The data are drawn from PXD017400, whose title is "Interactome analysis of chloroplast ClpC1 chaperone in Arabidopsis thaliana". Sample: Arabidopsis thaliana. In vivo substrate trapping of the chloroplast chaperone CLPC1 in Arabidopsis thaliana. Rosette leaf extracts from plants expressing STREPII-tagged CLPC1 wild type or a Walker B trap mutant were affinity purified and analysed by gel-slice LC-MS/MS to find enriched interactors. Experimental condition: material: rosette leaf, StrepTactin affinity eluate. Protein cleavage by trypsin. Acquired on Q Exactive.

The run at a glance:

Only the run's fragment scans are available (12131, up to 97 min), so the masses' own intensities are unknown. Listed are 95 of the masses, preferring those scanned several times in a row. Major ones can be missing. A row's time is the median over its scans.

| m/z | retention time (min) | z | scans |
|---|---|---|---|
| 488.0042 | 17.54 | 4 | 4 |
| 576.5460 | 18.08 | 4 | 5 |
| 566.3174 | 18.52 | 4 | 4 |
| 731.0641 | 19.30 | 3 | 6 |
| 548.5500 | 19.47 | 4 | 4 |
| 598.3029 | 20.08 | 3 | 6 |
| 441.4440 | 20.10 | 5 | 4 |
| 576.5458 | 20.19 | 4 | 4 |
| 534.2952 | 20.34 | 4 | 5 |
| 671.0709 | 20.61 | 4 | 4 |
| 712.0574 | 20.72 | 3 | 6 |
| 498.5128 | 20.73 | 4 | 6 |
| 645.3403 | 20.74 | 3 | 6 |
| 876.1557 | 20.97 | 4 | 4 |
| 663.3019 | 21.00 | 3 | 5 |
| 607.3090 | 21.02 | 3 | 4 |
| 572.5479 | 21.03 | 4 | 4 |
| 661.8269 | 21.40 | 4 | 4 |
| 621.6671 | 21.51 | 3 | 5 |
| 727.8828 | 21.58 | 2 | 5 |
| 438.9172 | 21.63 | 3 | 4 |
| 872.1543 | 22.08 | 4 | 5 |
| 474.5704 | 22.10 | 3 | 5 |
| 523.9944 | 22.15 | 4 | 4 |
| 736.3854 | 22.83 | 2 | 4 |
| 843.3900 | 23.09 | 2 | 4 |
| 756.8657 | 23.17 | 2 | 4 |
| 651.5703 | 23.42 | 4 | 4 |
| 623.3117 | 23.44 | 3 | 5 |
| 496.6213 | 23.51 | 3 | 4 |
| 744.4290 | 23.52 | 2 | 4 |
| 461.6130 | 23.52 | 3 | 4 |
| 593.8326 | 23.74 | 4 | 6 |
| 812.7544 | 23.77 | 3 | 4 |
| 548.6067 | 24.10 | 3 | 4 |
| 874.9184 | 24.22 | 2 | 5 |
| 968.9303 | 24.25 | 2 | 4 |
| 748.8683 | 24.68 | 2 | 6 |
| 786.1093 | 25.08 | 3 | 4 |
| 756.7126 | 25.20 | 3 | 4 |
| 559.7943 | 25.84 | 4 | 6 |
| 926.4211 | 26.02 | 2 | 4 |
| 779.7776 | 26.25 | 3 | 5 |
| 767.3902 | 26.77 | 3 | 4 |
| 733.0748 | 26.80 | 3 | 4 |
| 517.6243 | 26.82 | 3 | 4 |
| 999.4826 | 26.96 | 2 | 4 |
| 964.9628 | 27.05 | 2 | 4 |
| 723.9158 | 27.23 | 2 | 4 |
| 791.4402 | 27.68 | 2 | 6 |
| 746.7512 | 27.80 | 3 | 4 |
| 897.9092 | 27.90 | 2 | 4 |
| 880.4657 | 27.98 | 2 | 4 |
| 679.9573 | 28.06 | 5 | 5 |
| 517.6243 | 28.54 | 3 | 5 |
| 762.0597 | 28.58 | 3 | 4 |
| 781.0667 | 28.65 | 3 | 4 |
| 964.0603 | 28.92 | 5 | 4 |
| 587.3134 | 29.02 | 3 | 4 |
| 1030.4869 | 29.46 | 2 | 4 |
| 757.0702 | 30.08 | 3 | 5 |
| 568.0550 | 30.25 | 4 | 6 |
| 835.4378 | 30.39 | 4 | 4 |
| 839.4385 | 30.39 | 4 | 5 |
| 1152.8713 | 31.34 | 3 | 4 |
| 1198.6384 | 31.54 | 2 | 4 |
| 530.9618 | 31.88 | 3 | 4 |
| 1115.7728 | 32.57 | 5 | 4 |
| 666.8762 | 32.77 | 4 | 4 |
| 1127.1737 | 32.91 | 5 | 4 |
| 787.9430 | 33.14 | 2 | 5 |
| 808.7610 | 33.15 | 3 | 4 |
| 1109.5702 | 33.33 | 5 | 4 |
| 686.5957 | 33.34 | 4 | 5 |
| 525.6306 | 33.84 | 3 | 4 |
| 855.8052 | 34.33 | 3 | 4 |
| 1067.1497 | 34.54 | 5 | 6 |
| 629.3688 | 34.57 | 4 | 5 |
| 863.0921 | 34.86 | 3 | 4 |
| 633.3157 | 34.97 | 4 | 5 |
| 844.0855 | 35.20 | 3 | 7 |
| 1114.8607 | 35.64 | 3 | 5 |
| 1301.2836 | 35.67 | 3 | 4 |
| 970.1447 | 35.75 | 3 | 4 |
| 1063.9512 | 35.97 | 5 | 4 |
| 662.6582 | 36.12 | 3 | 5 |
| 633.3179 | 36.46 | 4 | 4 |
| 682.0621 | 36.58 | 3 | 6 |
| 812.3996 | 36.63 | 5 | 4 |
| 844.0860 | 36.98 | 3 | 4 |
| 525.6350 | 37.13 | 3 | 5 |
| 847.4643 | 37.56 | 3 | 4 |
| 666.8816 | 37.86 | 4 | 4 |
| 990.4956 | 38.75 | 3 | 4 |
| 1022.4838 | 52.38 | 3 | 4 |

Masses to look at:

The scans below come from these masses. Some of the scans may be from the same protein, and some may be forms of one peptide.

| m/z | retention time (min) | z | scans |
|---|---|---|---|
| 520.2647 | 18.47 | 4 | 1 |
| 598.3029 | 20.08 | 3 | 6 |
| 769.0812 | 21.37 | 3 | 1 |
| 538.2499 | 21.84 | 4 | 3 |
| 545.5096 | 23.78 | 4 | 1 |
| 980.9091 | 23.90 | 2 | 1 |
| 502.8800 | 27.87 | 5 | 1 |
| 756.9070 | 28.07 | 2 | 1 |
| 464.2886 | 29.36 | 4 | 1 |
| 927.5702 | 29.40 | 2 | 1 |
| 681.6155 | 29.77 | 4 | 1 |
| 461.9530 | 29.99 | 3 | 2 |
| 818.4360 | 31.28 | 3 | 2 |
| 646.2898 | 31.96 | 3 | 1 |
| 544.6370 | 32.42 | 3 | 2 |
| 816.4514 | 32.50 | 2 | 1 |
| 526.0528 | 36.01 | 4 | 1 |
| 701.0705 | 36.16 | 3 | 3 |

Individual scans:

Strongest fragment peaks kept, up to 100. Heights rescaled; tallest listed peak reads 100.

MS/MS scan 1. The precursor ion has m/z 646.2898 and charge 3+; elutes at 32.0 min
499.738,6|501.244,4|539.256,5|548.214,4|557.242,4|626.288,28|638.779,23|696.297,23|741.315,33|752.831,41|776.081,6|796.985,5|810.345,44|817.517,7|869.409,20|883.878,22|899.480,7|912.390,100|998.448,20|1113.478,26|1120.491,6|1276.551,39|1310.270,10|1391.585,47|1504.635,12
Fragment annotation: 912.390 (y15++); 810.345 (y13++); 752.831 (y12++); 1276.551 (y10+); 741.315 (y6+); 626.288 (y5+); 1113.478 (y9+); 638.779 (y10++); 883.878 (y14++); 998.448 (y8+); 869.409 (y7+); 539.256 (y4+); 557.242 (y9++)
Match: IGFDLDYDEKDSSYNR
Assignment confidence: 99%
Could also be: none close
Protein: Chaperone protein ClpC1, chloroplastic (CLPC1, Q9FI56)

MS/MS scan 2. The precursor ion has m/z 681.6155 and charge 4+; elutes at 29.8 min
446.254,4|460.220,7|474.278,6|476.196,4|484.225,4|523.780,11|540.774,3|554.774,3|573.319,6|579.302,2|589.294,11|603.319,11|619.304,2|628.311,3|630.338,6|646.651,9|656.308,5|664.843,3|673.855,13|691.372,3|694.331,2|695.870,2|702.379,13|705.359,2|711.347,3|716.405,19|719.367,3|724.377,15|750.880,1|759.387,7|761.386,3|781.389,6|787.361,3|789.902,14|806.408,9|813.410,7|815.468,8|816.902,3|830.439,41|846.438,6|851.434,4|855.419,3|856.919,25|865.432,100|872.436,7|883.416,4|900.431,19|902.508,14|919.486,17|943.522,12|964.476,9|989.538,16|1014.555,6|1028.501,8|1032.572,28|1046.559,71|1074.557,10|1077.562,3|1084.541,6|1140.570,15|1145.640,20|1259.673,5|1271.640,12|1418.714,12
Fragment annotation: 1046.559 (y10+); 830.439 (b15-H2O++); 1032.572 (b9+); 1145.640 (b10+); 716.405 (y6+); 919.486 (b8+); 989.538 (y9+); 724.377 (y14++); 789.902 (b14++); 902.508 (y8+); 673.855 (y13++); 603.319 (y5+); 523.780 (y10++); 806.408 (b7+); 815.468 (y7+); 474.278 (y4+); 846.438 (y16++); 781.389 (b14-NH3++); 573.319 (y11++); 630.338 (y12++); 1014.555 (b9-H2O+); 1259.673 (y12+); 664.843 (y13-H2O++); 705.359 (b6+)
Match: TVDFKNTLLIMTSNVGSSVIEK[Carbamidomethyl]GGR
Assignment confidence: 70%
Could also be: none close
Protein: Chaperone protein ClpC1, chloroplastic (CLPC1, Q9FI56) (or a close relative), if the peptide is right

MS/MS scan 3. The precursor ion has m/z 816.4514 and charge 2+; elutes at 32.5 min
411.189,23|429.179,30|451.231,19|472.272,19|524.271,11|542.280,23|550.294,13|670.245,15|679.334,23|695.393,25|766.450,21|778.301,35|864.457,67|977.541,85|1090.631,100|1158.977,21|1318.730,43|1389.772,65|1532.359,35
Fragment annotation: 1090.631 (y8+); 977.541 (y7+); 864.457 (y6+); 1389.772 (y11+); 1318.730 (y10+); 695.393 (y11++); 679.334 (y5+); 411.189 (b4-H2O+); 542.280 (b5+); 451.231 (y3+); 550.294 (y4+); 524.271 (b5-H2O+)
Match: EIADILLK[Carbamidomethyl]EVFER
Assignment confidence: 70%
Could also be: none close
Protein: Chaperone protein ClpC1, chloroplastic (CLPC1, Q9FI56), if the peptide is right

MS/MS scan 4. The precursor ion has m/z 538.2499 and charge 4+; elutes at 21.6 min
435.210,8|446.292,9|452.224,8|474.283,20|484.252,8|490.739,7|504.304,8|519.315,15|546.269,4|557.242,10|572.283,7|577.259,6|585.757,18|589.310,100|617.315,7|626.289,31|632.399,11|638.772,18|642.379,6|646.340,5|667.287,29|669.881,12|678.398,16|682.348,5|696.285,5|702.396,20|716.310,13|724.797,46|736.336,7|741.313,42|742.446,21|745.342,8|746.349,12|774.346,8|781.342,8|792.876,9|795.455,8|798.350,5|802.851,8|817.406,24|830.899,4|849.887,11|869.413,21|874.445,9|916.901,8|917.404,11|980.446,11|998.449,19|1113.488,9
Fragment annotation: 589.310 (b5+); 724.797 (y11++); 741.313 (y6+); 626.289 (y5+); 869.413 (y7+); 702.396 (b6+); 474.283 (b4+); 998.449 (y8+); 638.772 (y10++); 980.446 (y8-H2O+); 849.887 (b14++); 557.242 (y9++); 1113.488 (y9+); 874.445 (b7+); 452.224 (y3+); 435.210 (y7++); 781.342 (y12++); 572.283 (b5-NH3+)
Match: RIGFDLD[Carbamidomethyl]YDEKDSSYNR
Assignment confidence: 40%
Could also be: RIGFDLDYD[Carbamidomethyl]EKDSSYNR (prob. 25%)
Protein: Chaperone protein ClpC1, chloroplastic (CLPC1, Q9FI56), if the peptide is right

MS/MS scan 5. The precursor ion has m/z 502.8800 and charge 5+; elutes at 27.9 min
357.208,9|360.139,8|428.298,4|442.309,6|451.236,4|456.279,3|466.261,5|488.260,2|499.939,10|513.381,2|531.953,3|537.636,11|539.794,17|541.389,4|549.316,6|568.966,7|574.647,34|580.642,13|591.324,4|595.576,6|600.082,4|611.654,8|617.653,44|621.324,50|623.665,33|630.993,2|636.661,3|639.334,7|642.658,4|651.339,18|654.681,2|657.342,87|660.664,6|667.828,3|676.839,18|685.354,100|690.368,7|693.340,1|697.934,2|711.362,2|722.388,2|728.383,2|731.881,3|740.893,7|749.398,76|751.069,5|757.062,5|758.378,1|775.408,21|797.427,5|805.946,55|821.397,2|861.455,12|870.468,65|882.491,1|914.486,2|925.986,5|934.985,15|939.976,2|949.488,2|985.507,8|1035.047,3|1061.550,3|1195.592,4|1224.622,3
Fragment annotation: 685.354 (y10++); 657.342 (y15+++); 749.398 (y11++); 870.468 (y13++); 805.946 (y12++); 621.324 (y9++); 623.665 (y14+++); 775.408 (y6+); 676.839 (y10-NH3++); 539.794 (y8++); 934.985 (y14++); 580.642 (y13+++); 861.455 (y13-H2O++); 537.636 (y12+++); 499.939 (y11+++); 985.507 (y15++); 360.139 (int. TEE); 740.893 (y11-NH3++); 690.368 (y16+++); 442.309 (b4+); 549.316 (y4+); 797.427 (y12-NH3++); 757.062 (y18+++); 466.261 (y7++); 925.986 (y14-H2O++); 1224.622 (y9-NH3+); 1061.550 (y8-NH3+); 1035.047 (y16++); 914.486 (y7-NH3+); 882.491 (b8-H2O+); 758.378 (y6-NH3+)
Match: IKSLVTEELKQYFRPEFLNR
Assignment confidence: 99%
Could also be: none close
Protein: Chaperone protein ClpC1, chloroplastic (CLPC1, Q9FI56) (or a close relative)

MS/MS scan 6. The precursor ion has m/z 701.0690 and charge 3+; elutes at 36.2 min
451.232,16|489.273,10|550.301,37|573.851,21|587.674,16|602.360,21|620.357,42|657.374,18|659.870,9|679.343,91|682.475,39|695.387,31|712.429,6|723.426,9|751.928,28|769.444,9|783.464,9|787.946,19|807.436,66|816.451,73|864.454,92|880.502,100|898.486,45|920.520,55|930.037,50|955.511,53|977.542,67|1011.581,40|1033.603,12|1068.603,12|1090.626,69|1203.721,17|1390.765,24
Fragment annotation: 880.502 (y14++); 864.454 (y6+); 679.343 (y5+); 816.451 (y13++); 1090.626 (y8+); 977.542 (y7+); 807.436 (y13-H2O++); 955.511 (b16-NH3++); 930.037 (y15++); 898.486 (b8+); 620.357 (y15+++); 1011.581 (b9+); 550.301 (y4+); 695.387 (y11++); 751.928 (y12++); 602.360 (y9++); 1203.721 (y9+); 451.232 (y3+); 489.273 (y7++); 659.870 (y10++); 783.464 (b7+); 712.429 (b6+)
Match: LEVKEIADILLK[Carbamidomethyl]EVFER
Assignment confidence: 85%
Could also be: none close
Protein: Chaperone protein ClpC1, chloroplastic (CLPC1, Q9FI56)

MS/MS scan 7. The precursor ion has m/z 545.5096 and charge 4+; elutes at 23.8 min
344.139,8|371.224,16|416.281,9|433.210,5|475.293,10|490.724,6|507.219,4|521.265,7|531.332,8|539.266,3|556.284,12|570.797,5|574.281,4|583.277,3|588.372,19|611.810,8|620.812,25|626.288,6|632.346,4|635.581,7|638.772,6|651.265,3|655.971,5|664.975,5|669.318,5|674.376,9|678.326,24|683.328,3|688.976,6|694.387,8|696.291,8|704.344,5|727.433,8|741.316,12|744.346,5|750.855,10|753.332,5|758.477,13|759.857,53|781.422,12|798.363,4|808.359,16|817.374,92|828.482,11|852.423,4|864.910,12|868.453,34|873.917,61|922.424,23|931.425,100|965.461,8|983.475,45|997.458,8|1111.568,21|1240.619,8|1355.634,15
Compared with scan 1, this peptide measures about 242.16 Da heavier. Moved by the same mass: scan 1's y4+ to 781.422 (y6+ here), y5+ to 868.453 (y7+ here), y6+ to 983.475 (y8+ here), y7+ to 1111.568 (y9+ here), y8+ to 1240.619 (y10+ here).
Fragment annotation: 931.425 (y15++); 817.374 (y13++); 873.917 (y14++); 759.857 (y12++); 983.475 (y8+); 868.453 (y7+); 620.812 (y10++); 678.326 (y11++); 922.424 (y15-H2O++); 1111.568 (y9+); 808.359 (y13-H2O++); 1355.634 (y11+); 864.910 (y14-H2O++); 781.422 (y6+); 556.284 (y9++); 750.855 (y12-H2O++); 531.332 (y4+); 611.810 (y10-H2O++); 1240.619 (y10+); 965.461 (y8-H2O+); 694.387 (y5+); 433.210 (b4+); 669.318 (y11-H2O++)
Match: IGFDLDYDEKDSSYN[Deamidated]RIK
Assignment confidence: 95%
Could also be: none close
Protein: Chaperone protein ClpC1, chloroplastic (CLPC1, Q9FI56)

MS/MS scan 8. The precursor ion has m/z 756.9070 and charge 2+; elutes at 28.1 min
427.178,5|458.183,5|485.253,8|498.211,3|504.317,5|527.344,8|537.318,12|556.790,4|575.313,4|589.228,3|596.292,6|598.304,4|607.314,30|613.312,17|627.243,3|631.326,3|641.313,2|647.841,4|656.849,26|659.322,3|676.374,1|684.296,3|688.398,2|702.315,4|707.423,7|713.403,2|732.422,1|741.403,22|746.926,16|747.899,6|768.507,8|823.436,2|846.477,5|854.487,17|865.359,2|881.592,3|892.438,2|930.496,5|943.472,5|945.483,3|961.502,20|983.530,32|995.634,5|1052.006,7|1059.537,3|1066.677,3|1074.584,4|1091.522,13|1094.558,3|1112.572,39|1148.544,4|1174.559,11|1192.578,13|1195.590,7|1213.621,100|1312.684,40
Fragment annotation: 1213.621 (y9+); 1312.684 (y10+); 1112.572 (y8+); 983.530 (y7+); 607.314 (y9++); 656.849 (y10++); 741.403 (y5+); 854.487 (y6+); 613.312 (y4+); 485.253 (y3+); 747.899 (parent-H2O++); 647.841 (y10-H2O++); 556.790 (y8++); 598.304 (y9-H2O++); 1094.558 (y8-H2O+); 631.326 (a6+); 659.322 (b6+); 641.313 (b6-H2O+)
Match: SLVTEELKQYFR
Assignment confidence: 99%
Could also be: none close
Protein: Chaperone protein ClpC1, chloroplastic (CLPC1, Q9FI56) (or a close relative)

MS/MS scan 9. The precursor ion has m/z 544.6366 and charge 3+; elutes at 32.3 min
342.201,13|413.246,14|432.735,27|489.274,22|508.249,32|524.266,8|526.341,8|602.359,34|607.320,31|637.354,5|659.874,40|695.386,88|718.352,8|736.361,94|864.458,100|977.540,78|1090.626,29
Relative to scan 6, this peptide measures about 469.30 Da lighter. The peaks in common include scan 6's y6+, y7+, y7++, y8+, y9++, y10++ and y11++.
Fragment annotation: 864.458 (y6+); 736.361 (y5+); 695.386 (y11++); 977.540 (y7+); 659.874 (y10++); 602.359 (y9++); 508.249 (y3+); 607.320 (y4+); 1090.626 (y8+); 432.735 (y6++); 489.274 (y7++); 342.201 (int. DIL); 718.352 (y5-H2O+); 524.266 (b5-H2O+); 637.354 (b6-H2O+)
Match: EIADILLKEVFE[Carbamidomethyl]R
Assignment confidence: 70%
Could also be: none close
Protein: Chaperone protein ClpC1, chloroplastic (CLPC1, Q9FI56), if the peptide is right

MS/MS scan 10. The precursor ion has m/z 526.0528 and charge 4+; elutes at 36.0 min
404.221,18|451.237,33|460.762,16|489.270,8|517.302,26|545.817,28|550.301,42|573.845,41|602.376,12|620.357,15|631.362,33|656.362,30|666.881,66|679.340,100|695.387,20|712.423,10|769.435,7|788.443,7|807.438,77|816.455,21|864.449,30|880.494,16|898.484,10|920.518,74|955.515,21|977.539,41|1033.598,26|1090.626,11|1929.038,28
The same neutral mass as scan 6, at another charge and at about the same time. A modification may sit on another residue here, which would move the fragments between the two sites. Shared peaks include scan 6's y3+, y4+, y5+, y13++, y14++ and y15+++.
Fragment annotation: 679.340 (y5+); 807.438 (y6+); 920.518 (y7+); 666.881 (y11++); 550.301 (y4+); 573.845 (y9++); 631.362 (y10++); 451.237 (y3+); 656.362 (b5+); 517.302 (y8++); 1033.598 (y8+); 955.515 (b8+); 816.455 (y13++); 404.221 (y6++); 880.494 (y14++); 460.762 (y7++); 620.357 (y15+++); 769.435 (b6+)
Match: LEVKE[Carbamidomethyl]IADILLKEVFER
Assignment confidence: 60%
Could also be: LEVK[Carbamidomethyl]EIADILLKEVFER (prob. 20%)
Protein: Chaperone protein ClpC1, chloroplastic (CLPC1, Q9FI56)

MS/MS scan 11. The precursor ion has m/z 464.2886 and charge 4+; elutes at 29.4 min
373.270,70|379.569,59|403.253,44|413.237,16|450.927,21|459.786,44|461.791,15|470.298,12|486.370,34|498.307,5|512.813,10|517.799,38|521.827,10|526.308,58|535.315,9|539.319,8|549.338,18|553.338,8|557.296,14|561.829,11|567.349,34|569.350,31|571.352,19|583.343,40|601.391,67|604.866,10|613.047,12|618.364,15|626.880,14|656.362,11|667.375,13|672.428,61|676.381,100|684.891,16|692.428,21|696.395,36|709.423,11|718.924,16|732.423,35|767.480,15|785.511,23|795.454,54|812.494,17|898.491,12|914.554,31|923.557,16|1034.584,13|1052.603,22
Fragment annotation: 676.381 (b12-NH3++); 601.391 (y5+); 672.428 (y6+); 526.308 (b9-H2O++); 795.454 (b7-NH3+); 459.786 (parent-H2O++++); 583.343 (b10-NH3++); 696.395 (b6-NH3+); 732.423 (b13-H2O++); 567.349 (b5-NH3+); 486.370 (y4+); 914.554 (y8+); 785.511 (y7+); 1052.603 (b9-NH3+); 692.428 (y12++); 812.494 (b7+); 413.237 (int. IADI); 923.557 (b8-NH3+); 684.891 (b12++); 618.364 (b11-H2O++); 461.791 (b8-H2O++); 626.880 (y11-H2O++); 470.298 (int. KLEV); 521.827 (y9++); 535.315 (b9++)
Match: QLTKLEVKEIADILLK
Assignment confidence: 99%
Could also be: none close
Protein: Chaperone protein ClpC1, chloroplastic (CLPC1, Q9FI56)

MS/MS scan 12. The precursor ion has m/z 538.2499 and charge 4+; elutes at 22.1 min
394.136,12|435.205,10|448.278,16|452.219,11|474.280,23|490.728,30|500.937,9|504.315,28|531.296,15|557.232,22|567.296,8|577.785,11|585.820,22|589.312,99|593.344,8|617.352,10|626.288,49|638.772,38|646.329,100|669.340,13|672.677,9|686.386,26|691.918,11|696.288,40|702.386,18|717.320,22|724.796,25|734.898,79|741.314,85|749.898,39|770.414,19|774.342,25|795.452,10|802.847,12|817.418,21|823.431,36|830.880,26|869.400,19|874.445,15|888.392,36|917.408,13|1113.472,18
Against scan 1, the neutral mass is about 213.12 Da heavier. Shared peaks include that scan's y5+, y6+, y7+, y9+, y9++ and y10++.
Fragment annotation: 589.312 (b5+); 741.314 (y6+); 626.288 (y5+); 638.772 (y10++); 490.728 (y8-H2O++); 724.796 (y11++); 474.280 (b4+); 557.232 (y9++); 869.400 (y7+); 702.386 (b6+); 1113.472 (y9+); 874.445 (b7+); 452.219 (y3+); 435.205 (y7++)
Match: RIGFDLD[Carbamidomethyl]YDEKDSSYNR
Assignment confidence: 55%
Could also be: RIGFD[Carbamidomethyl]LDYDEKDSSYNR (prob. 10%)
Protein: Chaperone protein ClpC1, chloroplastic (CLPC1, Q9FI56), if the peptide is right

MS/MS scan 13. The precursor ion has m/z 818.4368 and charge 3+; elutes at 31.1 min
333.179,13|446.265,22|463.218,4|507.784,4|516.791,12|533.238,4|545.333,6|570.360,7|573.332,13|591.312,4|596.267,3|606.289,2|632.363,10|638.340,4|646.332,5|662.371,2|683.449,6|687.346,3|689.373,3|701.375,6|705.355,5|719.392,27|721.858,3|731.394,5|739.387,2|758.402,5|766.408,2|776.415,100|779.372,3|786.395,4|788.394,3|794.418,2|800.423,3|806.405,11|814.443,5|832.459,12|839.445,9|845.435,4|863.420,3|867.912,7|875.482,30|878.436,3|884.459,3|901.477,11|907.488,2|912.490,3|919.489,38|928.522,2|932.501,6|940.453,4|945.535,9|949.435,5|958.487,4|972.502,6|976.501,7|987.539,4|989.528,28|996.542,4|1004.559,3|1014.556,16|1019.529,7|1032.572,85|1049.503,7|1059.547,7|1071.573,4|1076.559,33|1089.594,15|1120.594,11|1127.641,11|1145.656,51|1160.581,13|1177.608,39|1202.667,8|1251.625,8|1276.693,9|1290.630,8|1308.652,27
Fragment annotation: 776.415 (y7+); 1032.572 (b9+); 1145.656 (b10+); 1177.608 (y11+); 919.489 (b8+); 1076.559 (y10+); 875.482 (y8+); 989.528 (y9+); 719.392 (y6+); 1308.652 (y12+); 446.265 (y3+); 1014.556 (b9-H2O+); 333.179 (y2+); 1160.581 (y11-NH3+); 573.332 (b10++); 516.791 (b9++); 901.477 (b8-H2O+); 806.405 (b7+); 1127.641 (b10-H2O+); 632.363 (y5+); 1276.693 (b11+); 839.445 (b15++); 1290.630 (y12-H2O+); 545.333 (y4+); 972.502 (y9-NH3+); 701.375 (y6-H2O+); 705.355 (b6+); 758.402 (y7-H2O+); 987.539 (y18-NH3++); 463.218 (b4+); 507.784 (b9-H2O++); 591.312 (b5+); 687.346 (b6-H2O+); 689.373 (b12++); 788.394 (b7-H2O+)
Match: TVDFKNTLLIMTSNVGSSVIE[Carbamidomethyl]K
Assignment confidence: 60%
Could also be: TVDFKNTLLIMTSNVGSSVIEK[Carbamidomethyl] (prob. 15%)
Protein: Chaperone protein ClpC1, chloroplastic (CLPC1, Q9FI56) (or a close relative), if the peptide is right

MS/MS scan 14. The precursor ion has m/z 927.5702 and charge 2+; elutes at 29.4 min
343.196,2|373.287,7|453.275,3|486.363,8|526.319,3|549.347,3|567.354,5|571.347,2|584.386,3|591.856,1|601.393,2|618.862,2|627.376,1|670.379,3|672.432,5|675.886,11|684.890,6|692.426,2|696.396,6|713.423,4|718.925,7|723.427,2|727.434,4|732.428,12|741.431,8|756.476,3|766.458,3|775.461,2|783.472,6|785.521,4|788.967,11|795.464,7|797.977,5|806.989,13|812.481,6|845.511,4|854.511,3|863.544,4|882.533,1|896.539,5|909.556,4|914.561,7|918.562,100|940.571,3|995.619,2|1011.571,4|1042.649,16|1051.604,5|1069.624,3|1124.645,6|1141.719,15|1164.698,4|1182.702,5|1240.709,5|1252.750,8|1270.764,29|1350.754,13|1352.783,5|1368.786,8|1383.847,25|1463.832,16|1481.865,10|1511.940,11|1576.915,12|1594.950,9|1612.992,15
The same neutral mass as scan 11, in a different charge state and at about the same time. Shared peaks include that scan's b7+, b12++, y4+, y5+, y6+, y7+, y8+ and y12++.
Fragment annotation: 918.562 (parent-H2O++); 1270.764 (y11+); 1383.847 (y12+); 1463.832 (b13-H2O+); 1042.649 (y9+); 1141.719 (y10+); 1612.992 (y14+); 1350.754 (b12-H2O+); 806.989 (y14++); 732.428 (b13-H2O++); 1576.915 (b14-H2O+); 788.967 (b14-H2O++); 675.886 (b12-H2O++); 1511.940 (y13+); 1481.865 (b13+); 1594.950 (b14+); 741.431 (b13++); 1368.786 (b12+); 1252.750 (y11-H2O+); 486.363 (y4+); 914.561 (y8+); 795.464 (b7-NH3+); 373.287 (y3+); 812.481 (b7+); 684.890 (b12++); 696.396 (b6-NH3+); 567.354 (b5-NH3+); 896.539 (y8-H2O+); 672.432 (y6+); 797.977 (b14++); 1051.604 (b9-H2O+); 1182.702 (b10+); 845.511 (b15-H2O++); 863.544 (y15++); 1164.698 (b10-H2O+); 785.521 (y7+); 713.423 (b6+); 453.275 (b4-H2O+); 584.386 (b5+); 756.476 (y13++); 854.511 (b15++); 1069.624 (b9+); 940.571 (b8+); 526.319 (b9-H2O++); 343.196 (b3+); 692.426 (y12++); 601.393 (y5+); 618.862 (b11-NH3++); 591.856 (b10++); 627.376 (b11++)
Match: QLTKLEVKEIADILLK
Assignment confidence: 99%
Could also be: none close
Protein: Chaperone protein ClpC1, chloroplastic (CLPC1, Q9FI56)

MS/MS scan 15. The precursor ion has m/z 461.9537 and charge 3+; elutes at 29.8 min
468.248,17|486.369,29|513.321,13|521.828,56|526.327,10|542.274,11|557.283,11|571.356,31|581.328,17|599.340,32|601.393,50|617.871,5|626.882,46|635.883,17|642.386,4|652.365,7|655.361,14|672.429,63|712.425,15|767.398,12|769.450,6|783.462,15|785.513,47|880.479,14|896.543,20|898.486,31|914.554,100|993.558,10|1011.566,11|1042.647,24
Relative to scan 11, the neutral mass is about 470.29 Da lighter. The peaks in common include scan 11's y4+, y5+, y6+, y7+, y8+ and y9++.
Fragment annotation: 914.554 (y8+); 672.429 (y6+); 521.828 (y9++); 601.393 (y5+); 785.513 (y7+); 626.882 (y11-H2O++); 599.340 (b5+); 898.486 (b8+); 571.356 (y10++); 486.369 (y4+); 1042.647 (y9+); 896.543 (y8-H2O+); 635.883 (y11++); 581.328 (b5-H2O+); 712.425 (b6+); 783.462 (b7+); 880.479 (b8-H2O+); 513.321 (y9-NH3++); 1011.566 (b9+); 993.558 (b9-H2O+)
Match: LEVKEIADILLK
Assignment confidence: 99%
Could also be: none close
Protein: Chaperone protein ClpC1, chloroplastic (CLPC1, Q9FI56)

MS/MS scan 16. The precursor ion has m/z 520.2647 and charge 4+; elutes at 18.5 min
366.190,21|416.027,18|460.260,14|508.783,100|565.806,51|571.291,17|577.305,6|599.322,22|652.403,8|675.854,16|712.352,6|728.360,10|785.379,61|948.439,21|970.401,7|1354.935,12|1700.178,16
Fragment annotation: 508.783 (y9++); 785.379 (b7+); 565.806 (y10++); 599.322 (b5+); 948.439 (b8+); 675.854 (y12++); 460.260 (y8++); 728.360 (b6+)
Match: ERVVDEGYNPSYGARPLR
Assignment confidence: 90%
Could also be: none close
Protein: Chaperone protein ClpC1, chloroplastic (CLPC1, Q9FI56)

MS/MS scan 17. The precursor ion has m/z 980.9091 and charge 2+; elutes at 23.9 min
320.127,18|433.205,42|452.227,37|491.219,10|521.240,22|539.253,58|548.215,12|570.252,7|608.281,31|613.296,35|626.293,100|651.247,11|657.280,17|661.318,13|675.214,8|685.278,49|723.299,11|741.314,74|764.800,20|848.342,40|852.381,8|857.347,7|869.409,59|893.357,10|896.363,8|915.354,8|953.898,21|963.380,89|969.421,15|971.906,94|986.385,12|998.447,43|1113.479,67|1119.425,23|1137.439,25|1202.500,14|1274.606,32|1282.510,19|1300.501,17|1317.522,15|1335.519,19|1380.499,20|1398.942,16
Against scan 1, this peptide measures about 23.96 Da heavier. The peaks in common include that scan's y4+, y5+, y6+, y7+ and y8+. Shifted by that mass, divided by the ion's charge: that scan's y9+ to 1137.439, y10+ to 1300.501, y12++ to 764.800.
Fragment annotation: 626.293 (y5+); 971.906 (parent-H2O++); 963.380 (b8+); 741.314 (y6+); 869.409 (y7+); 539.253 (y4+); 998.447 (y8+); 433.205 (b4+); 452.227 (y3+); 608.281 (y5-H2O+); 1137.439 (y9+); 1119.425 (y9-H2O+); 521.240 (y4-H2O+); 764.800 (y12++); 1335.519 (b11+); 1282.510 (y10-H2O+); 1300.501 (y10+); 1317.522 (b11-H2O+); 1202.500 (b10-H2O+); 661.318 (b6+); 723.299 (y6-H2O+); 491.219 (y8-NH3++); 915.354 (y15-H2O++); 852.381 (y7-NH3+)
Match: IGFDLDYDEKDSSYNR with an aluminium ion in place of three protons (+23.958 Da); the site is not settled
Assignment confidence: 90%
Could also be: none close
Protein: Chaperone protein ClpC1, chloroplastic (CLPC1, Q9FI56)

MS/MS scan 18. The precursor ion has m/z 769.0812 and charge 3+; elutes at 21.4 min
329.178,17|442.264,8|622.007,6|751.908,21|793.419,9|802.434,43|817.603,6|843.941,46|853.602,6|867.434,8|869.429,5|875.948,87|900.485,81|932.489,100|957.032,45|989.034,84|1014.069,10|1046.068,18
Fragment annotation: 932.489 (y17++); 875.948 (y16++); 989.034 (y18++); 900.485 (y17-CH4SO++); 957.032 (y18-CH4SO++); 802.434 (y15++); 751.908 (y14++); 329.178 (b3+); 793.419 (y15-H2O++); 867.434 (y16-NH3++); 442.264 (b4+)
Match: NTLLIM[Oxidation]TSNVGSSVIEK[Carbamidomethyl]GGRR
Assignment confidence: 25%
Could also be: NTLLIM[Oxidation]TSNVGSSVIE[Carbamidomethyl]KGGRR (prob. 10%)
Protein: Chaperone protein ClpC1, chloroplastic (CLPC1, Q9FI56) (or a close relative), if the peptide is right

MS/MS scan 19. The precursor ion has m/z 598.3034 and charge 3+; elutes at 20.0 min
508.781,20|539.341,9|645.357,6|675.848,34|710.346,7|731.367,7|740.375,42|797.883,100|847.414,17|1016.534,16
Fragment annotation: 797.883 (y14++); 740.375 (y13++); 675.848 (y12++); 508.781 (y9++); 847.414 (y15++); 731.367 (y13-H2O++)
Match: VVDEGYNPSYGARPLR
Assignment confidence: 90%
Could also be: none close
Protein: Chaperone protein ClpC1, chloroplastic (CLPC1, Q9FI56)

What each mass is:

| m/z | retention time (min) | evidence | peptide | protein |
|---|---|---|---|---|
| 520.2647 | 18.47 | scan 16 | ERVVDEGYNPSYGARPLR | CLPC1 |
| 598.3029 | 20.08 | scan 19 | VVDEGYNPSYGARPLR | CLPC1 |
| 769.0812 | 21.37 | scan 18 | NTLLIM[Oxidation]TSNVGSSVIEK[Carbamidomethyl]GGRR (only a guess) | CLPC1 (or a close relative), if the peptide is right |
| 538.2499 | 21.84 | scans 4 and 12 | RIGFDLD[Carbamidomethyl]YDEKDSSYNR (uncertain) | CLPC1, if the peptide is right |
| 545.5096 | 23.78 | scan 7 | IGFDLDYDEKDSSYN[Deamidated]RIK | CLPC1 |
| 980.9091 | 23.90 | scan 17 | IGFDLDYDEKDSSYNR plus an aluminium ion in place of three protons (+23.958 Da), site not determined | CLPC1 |
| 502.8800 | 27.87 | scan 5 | IKSLVTEELKQYFRPEFLNR | CLPC1 (or a close relative) |
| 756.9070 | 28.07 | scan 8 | SLVTEELKQYFR | CLPC1 (or a close relative) |
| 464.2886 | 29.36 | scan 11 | QLTKLEVKEIADILLK | CLPC1 |
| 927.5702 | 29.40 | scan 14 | QLTKLEVKEIADILLK | CLPC1 |
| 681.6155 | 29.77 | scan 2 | TVDFKNTLLIMTSNVGSSVIEK[Carbamidomethyl]GGR (uncertain) | CLPC1 (or a close relative), if the peptide is right |
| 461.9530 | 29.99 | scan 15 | LEVKEIADILLK | CLPC1 |
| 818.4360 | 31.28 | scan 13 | TVDFKNTLLIMTSNVGSSVIE[Carbamidomethyl]K (uncertain) | CLPC1 (or a close relative), if the peptide is right |
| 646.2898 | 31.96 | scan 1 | IGFDLDYDEKDSSYNR | CLPC1 |
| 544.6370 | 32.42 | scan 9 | EIADILLKEVFE[Carbamidomethyl]R (uncertain) | CLPC1, if the peptide is right |
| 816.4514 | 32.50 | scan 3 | EIADILLK[Carbamidomethyl]EVFER (uncertain) | CLPC1, if the peptide is right |
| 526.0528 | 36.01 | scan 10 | LEVKE[Carbamidomethyl]IADILLKEVFER (site uncertain) | CLPC1 |
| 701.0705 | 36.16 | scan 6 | LEVKEIADILLK[Carbamidomethyl]EVFER | CLPC1 |

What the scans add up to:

- Scans 1, 5, 6, 7, 8, 10, 11, 14, 15, 16, 17 and 19: 9 peptides of Chaperone protein ClpC1, chloroplastic (CLPC1, Q9FI56). These scans cover residues 772-807, 816-836 and 852-869 of its 929 residues. 2 of the peptides could also come from a close relative. Scans 2, 3, 4, 9, 12, 13 and 18 may belong here too.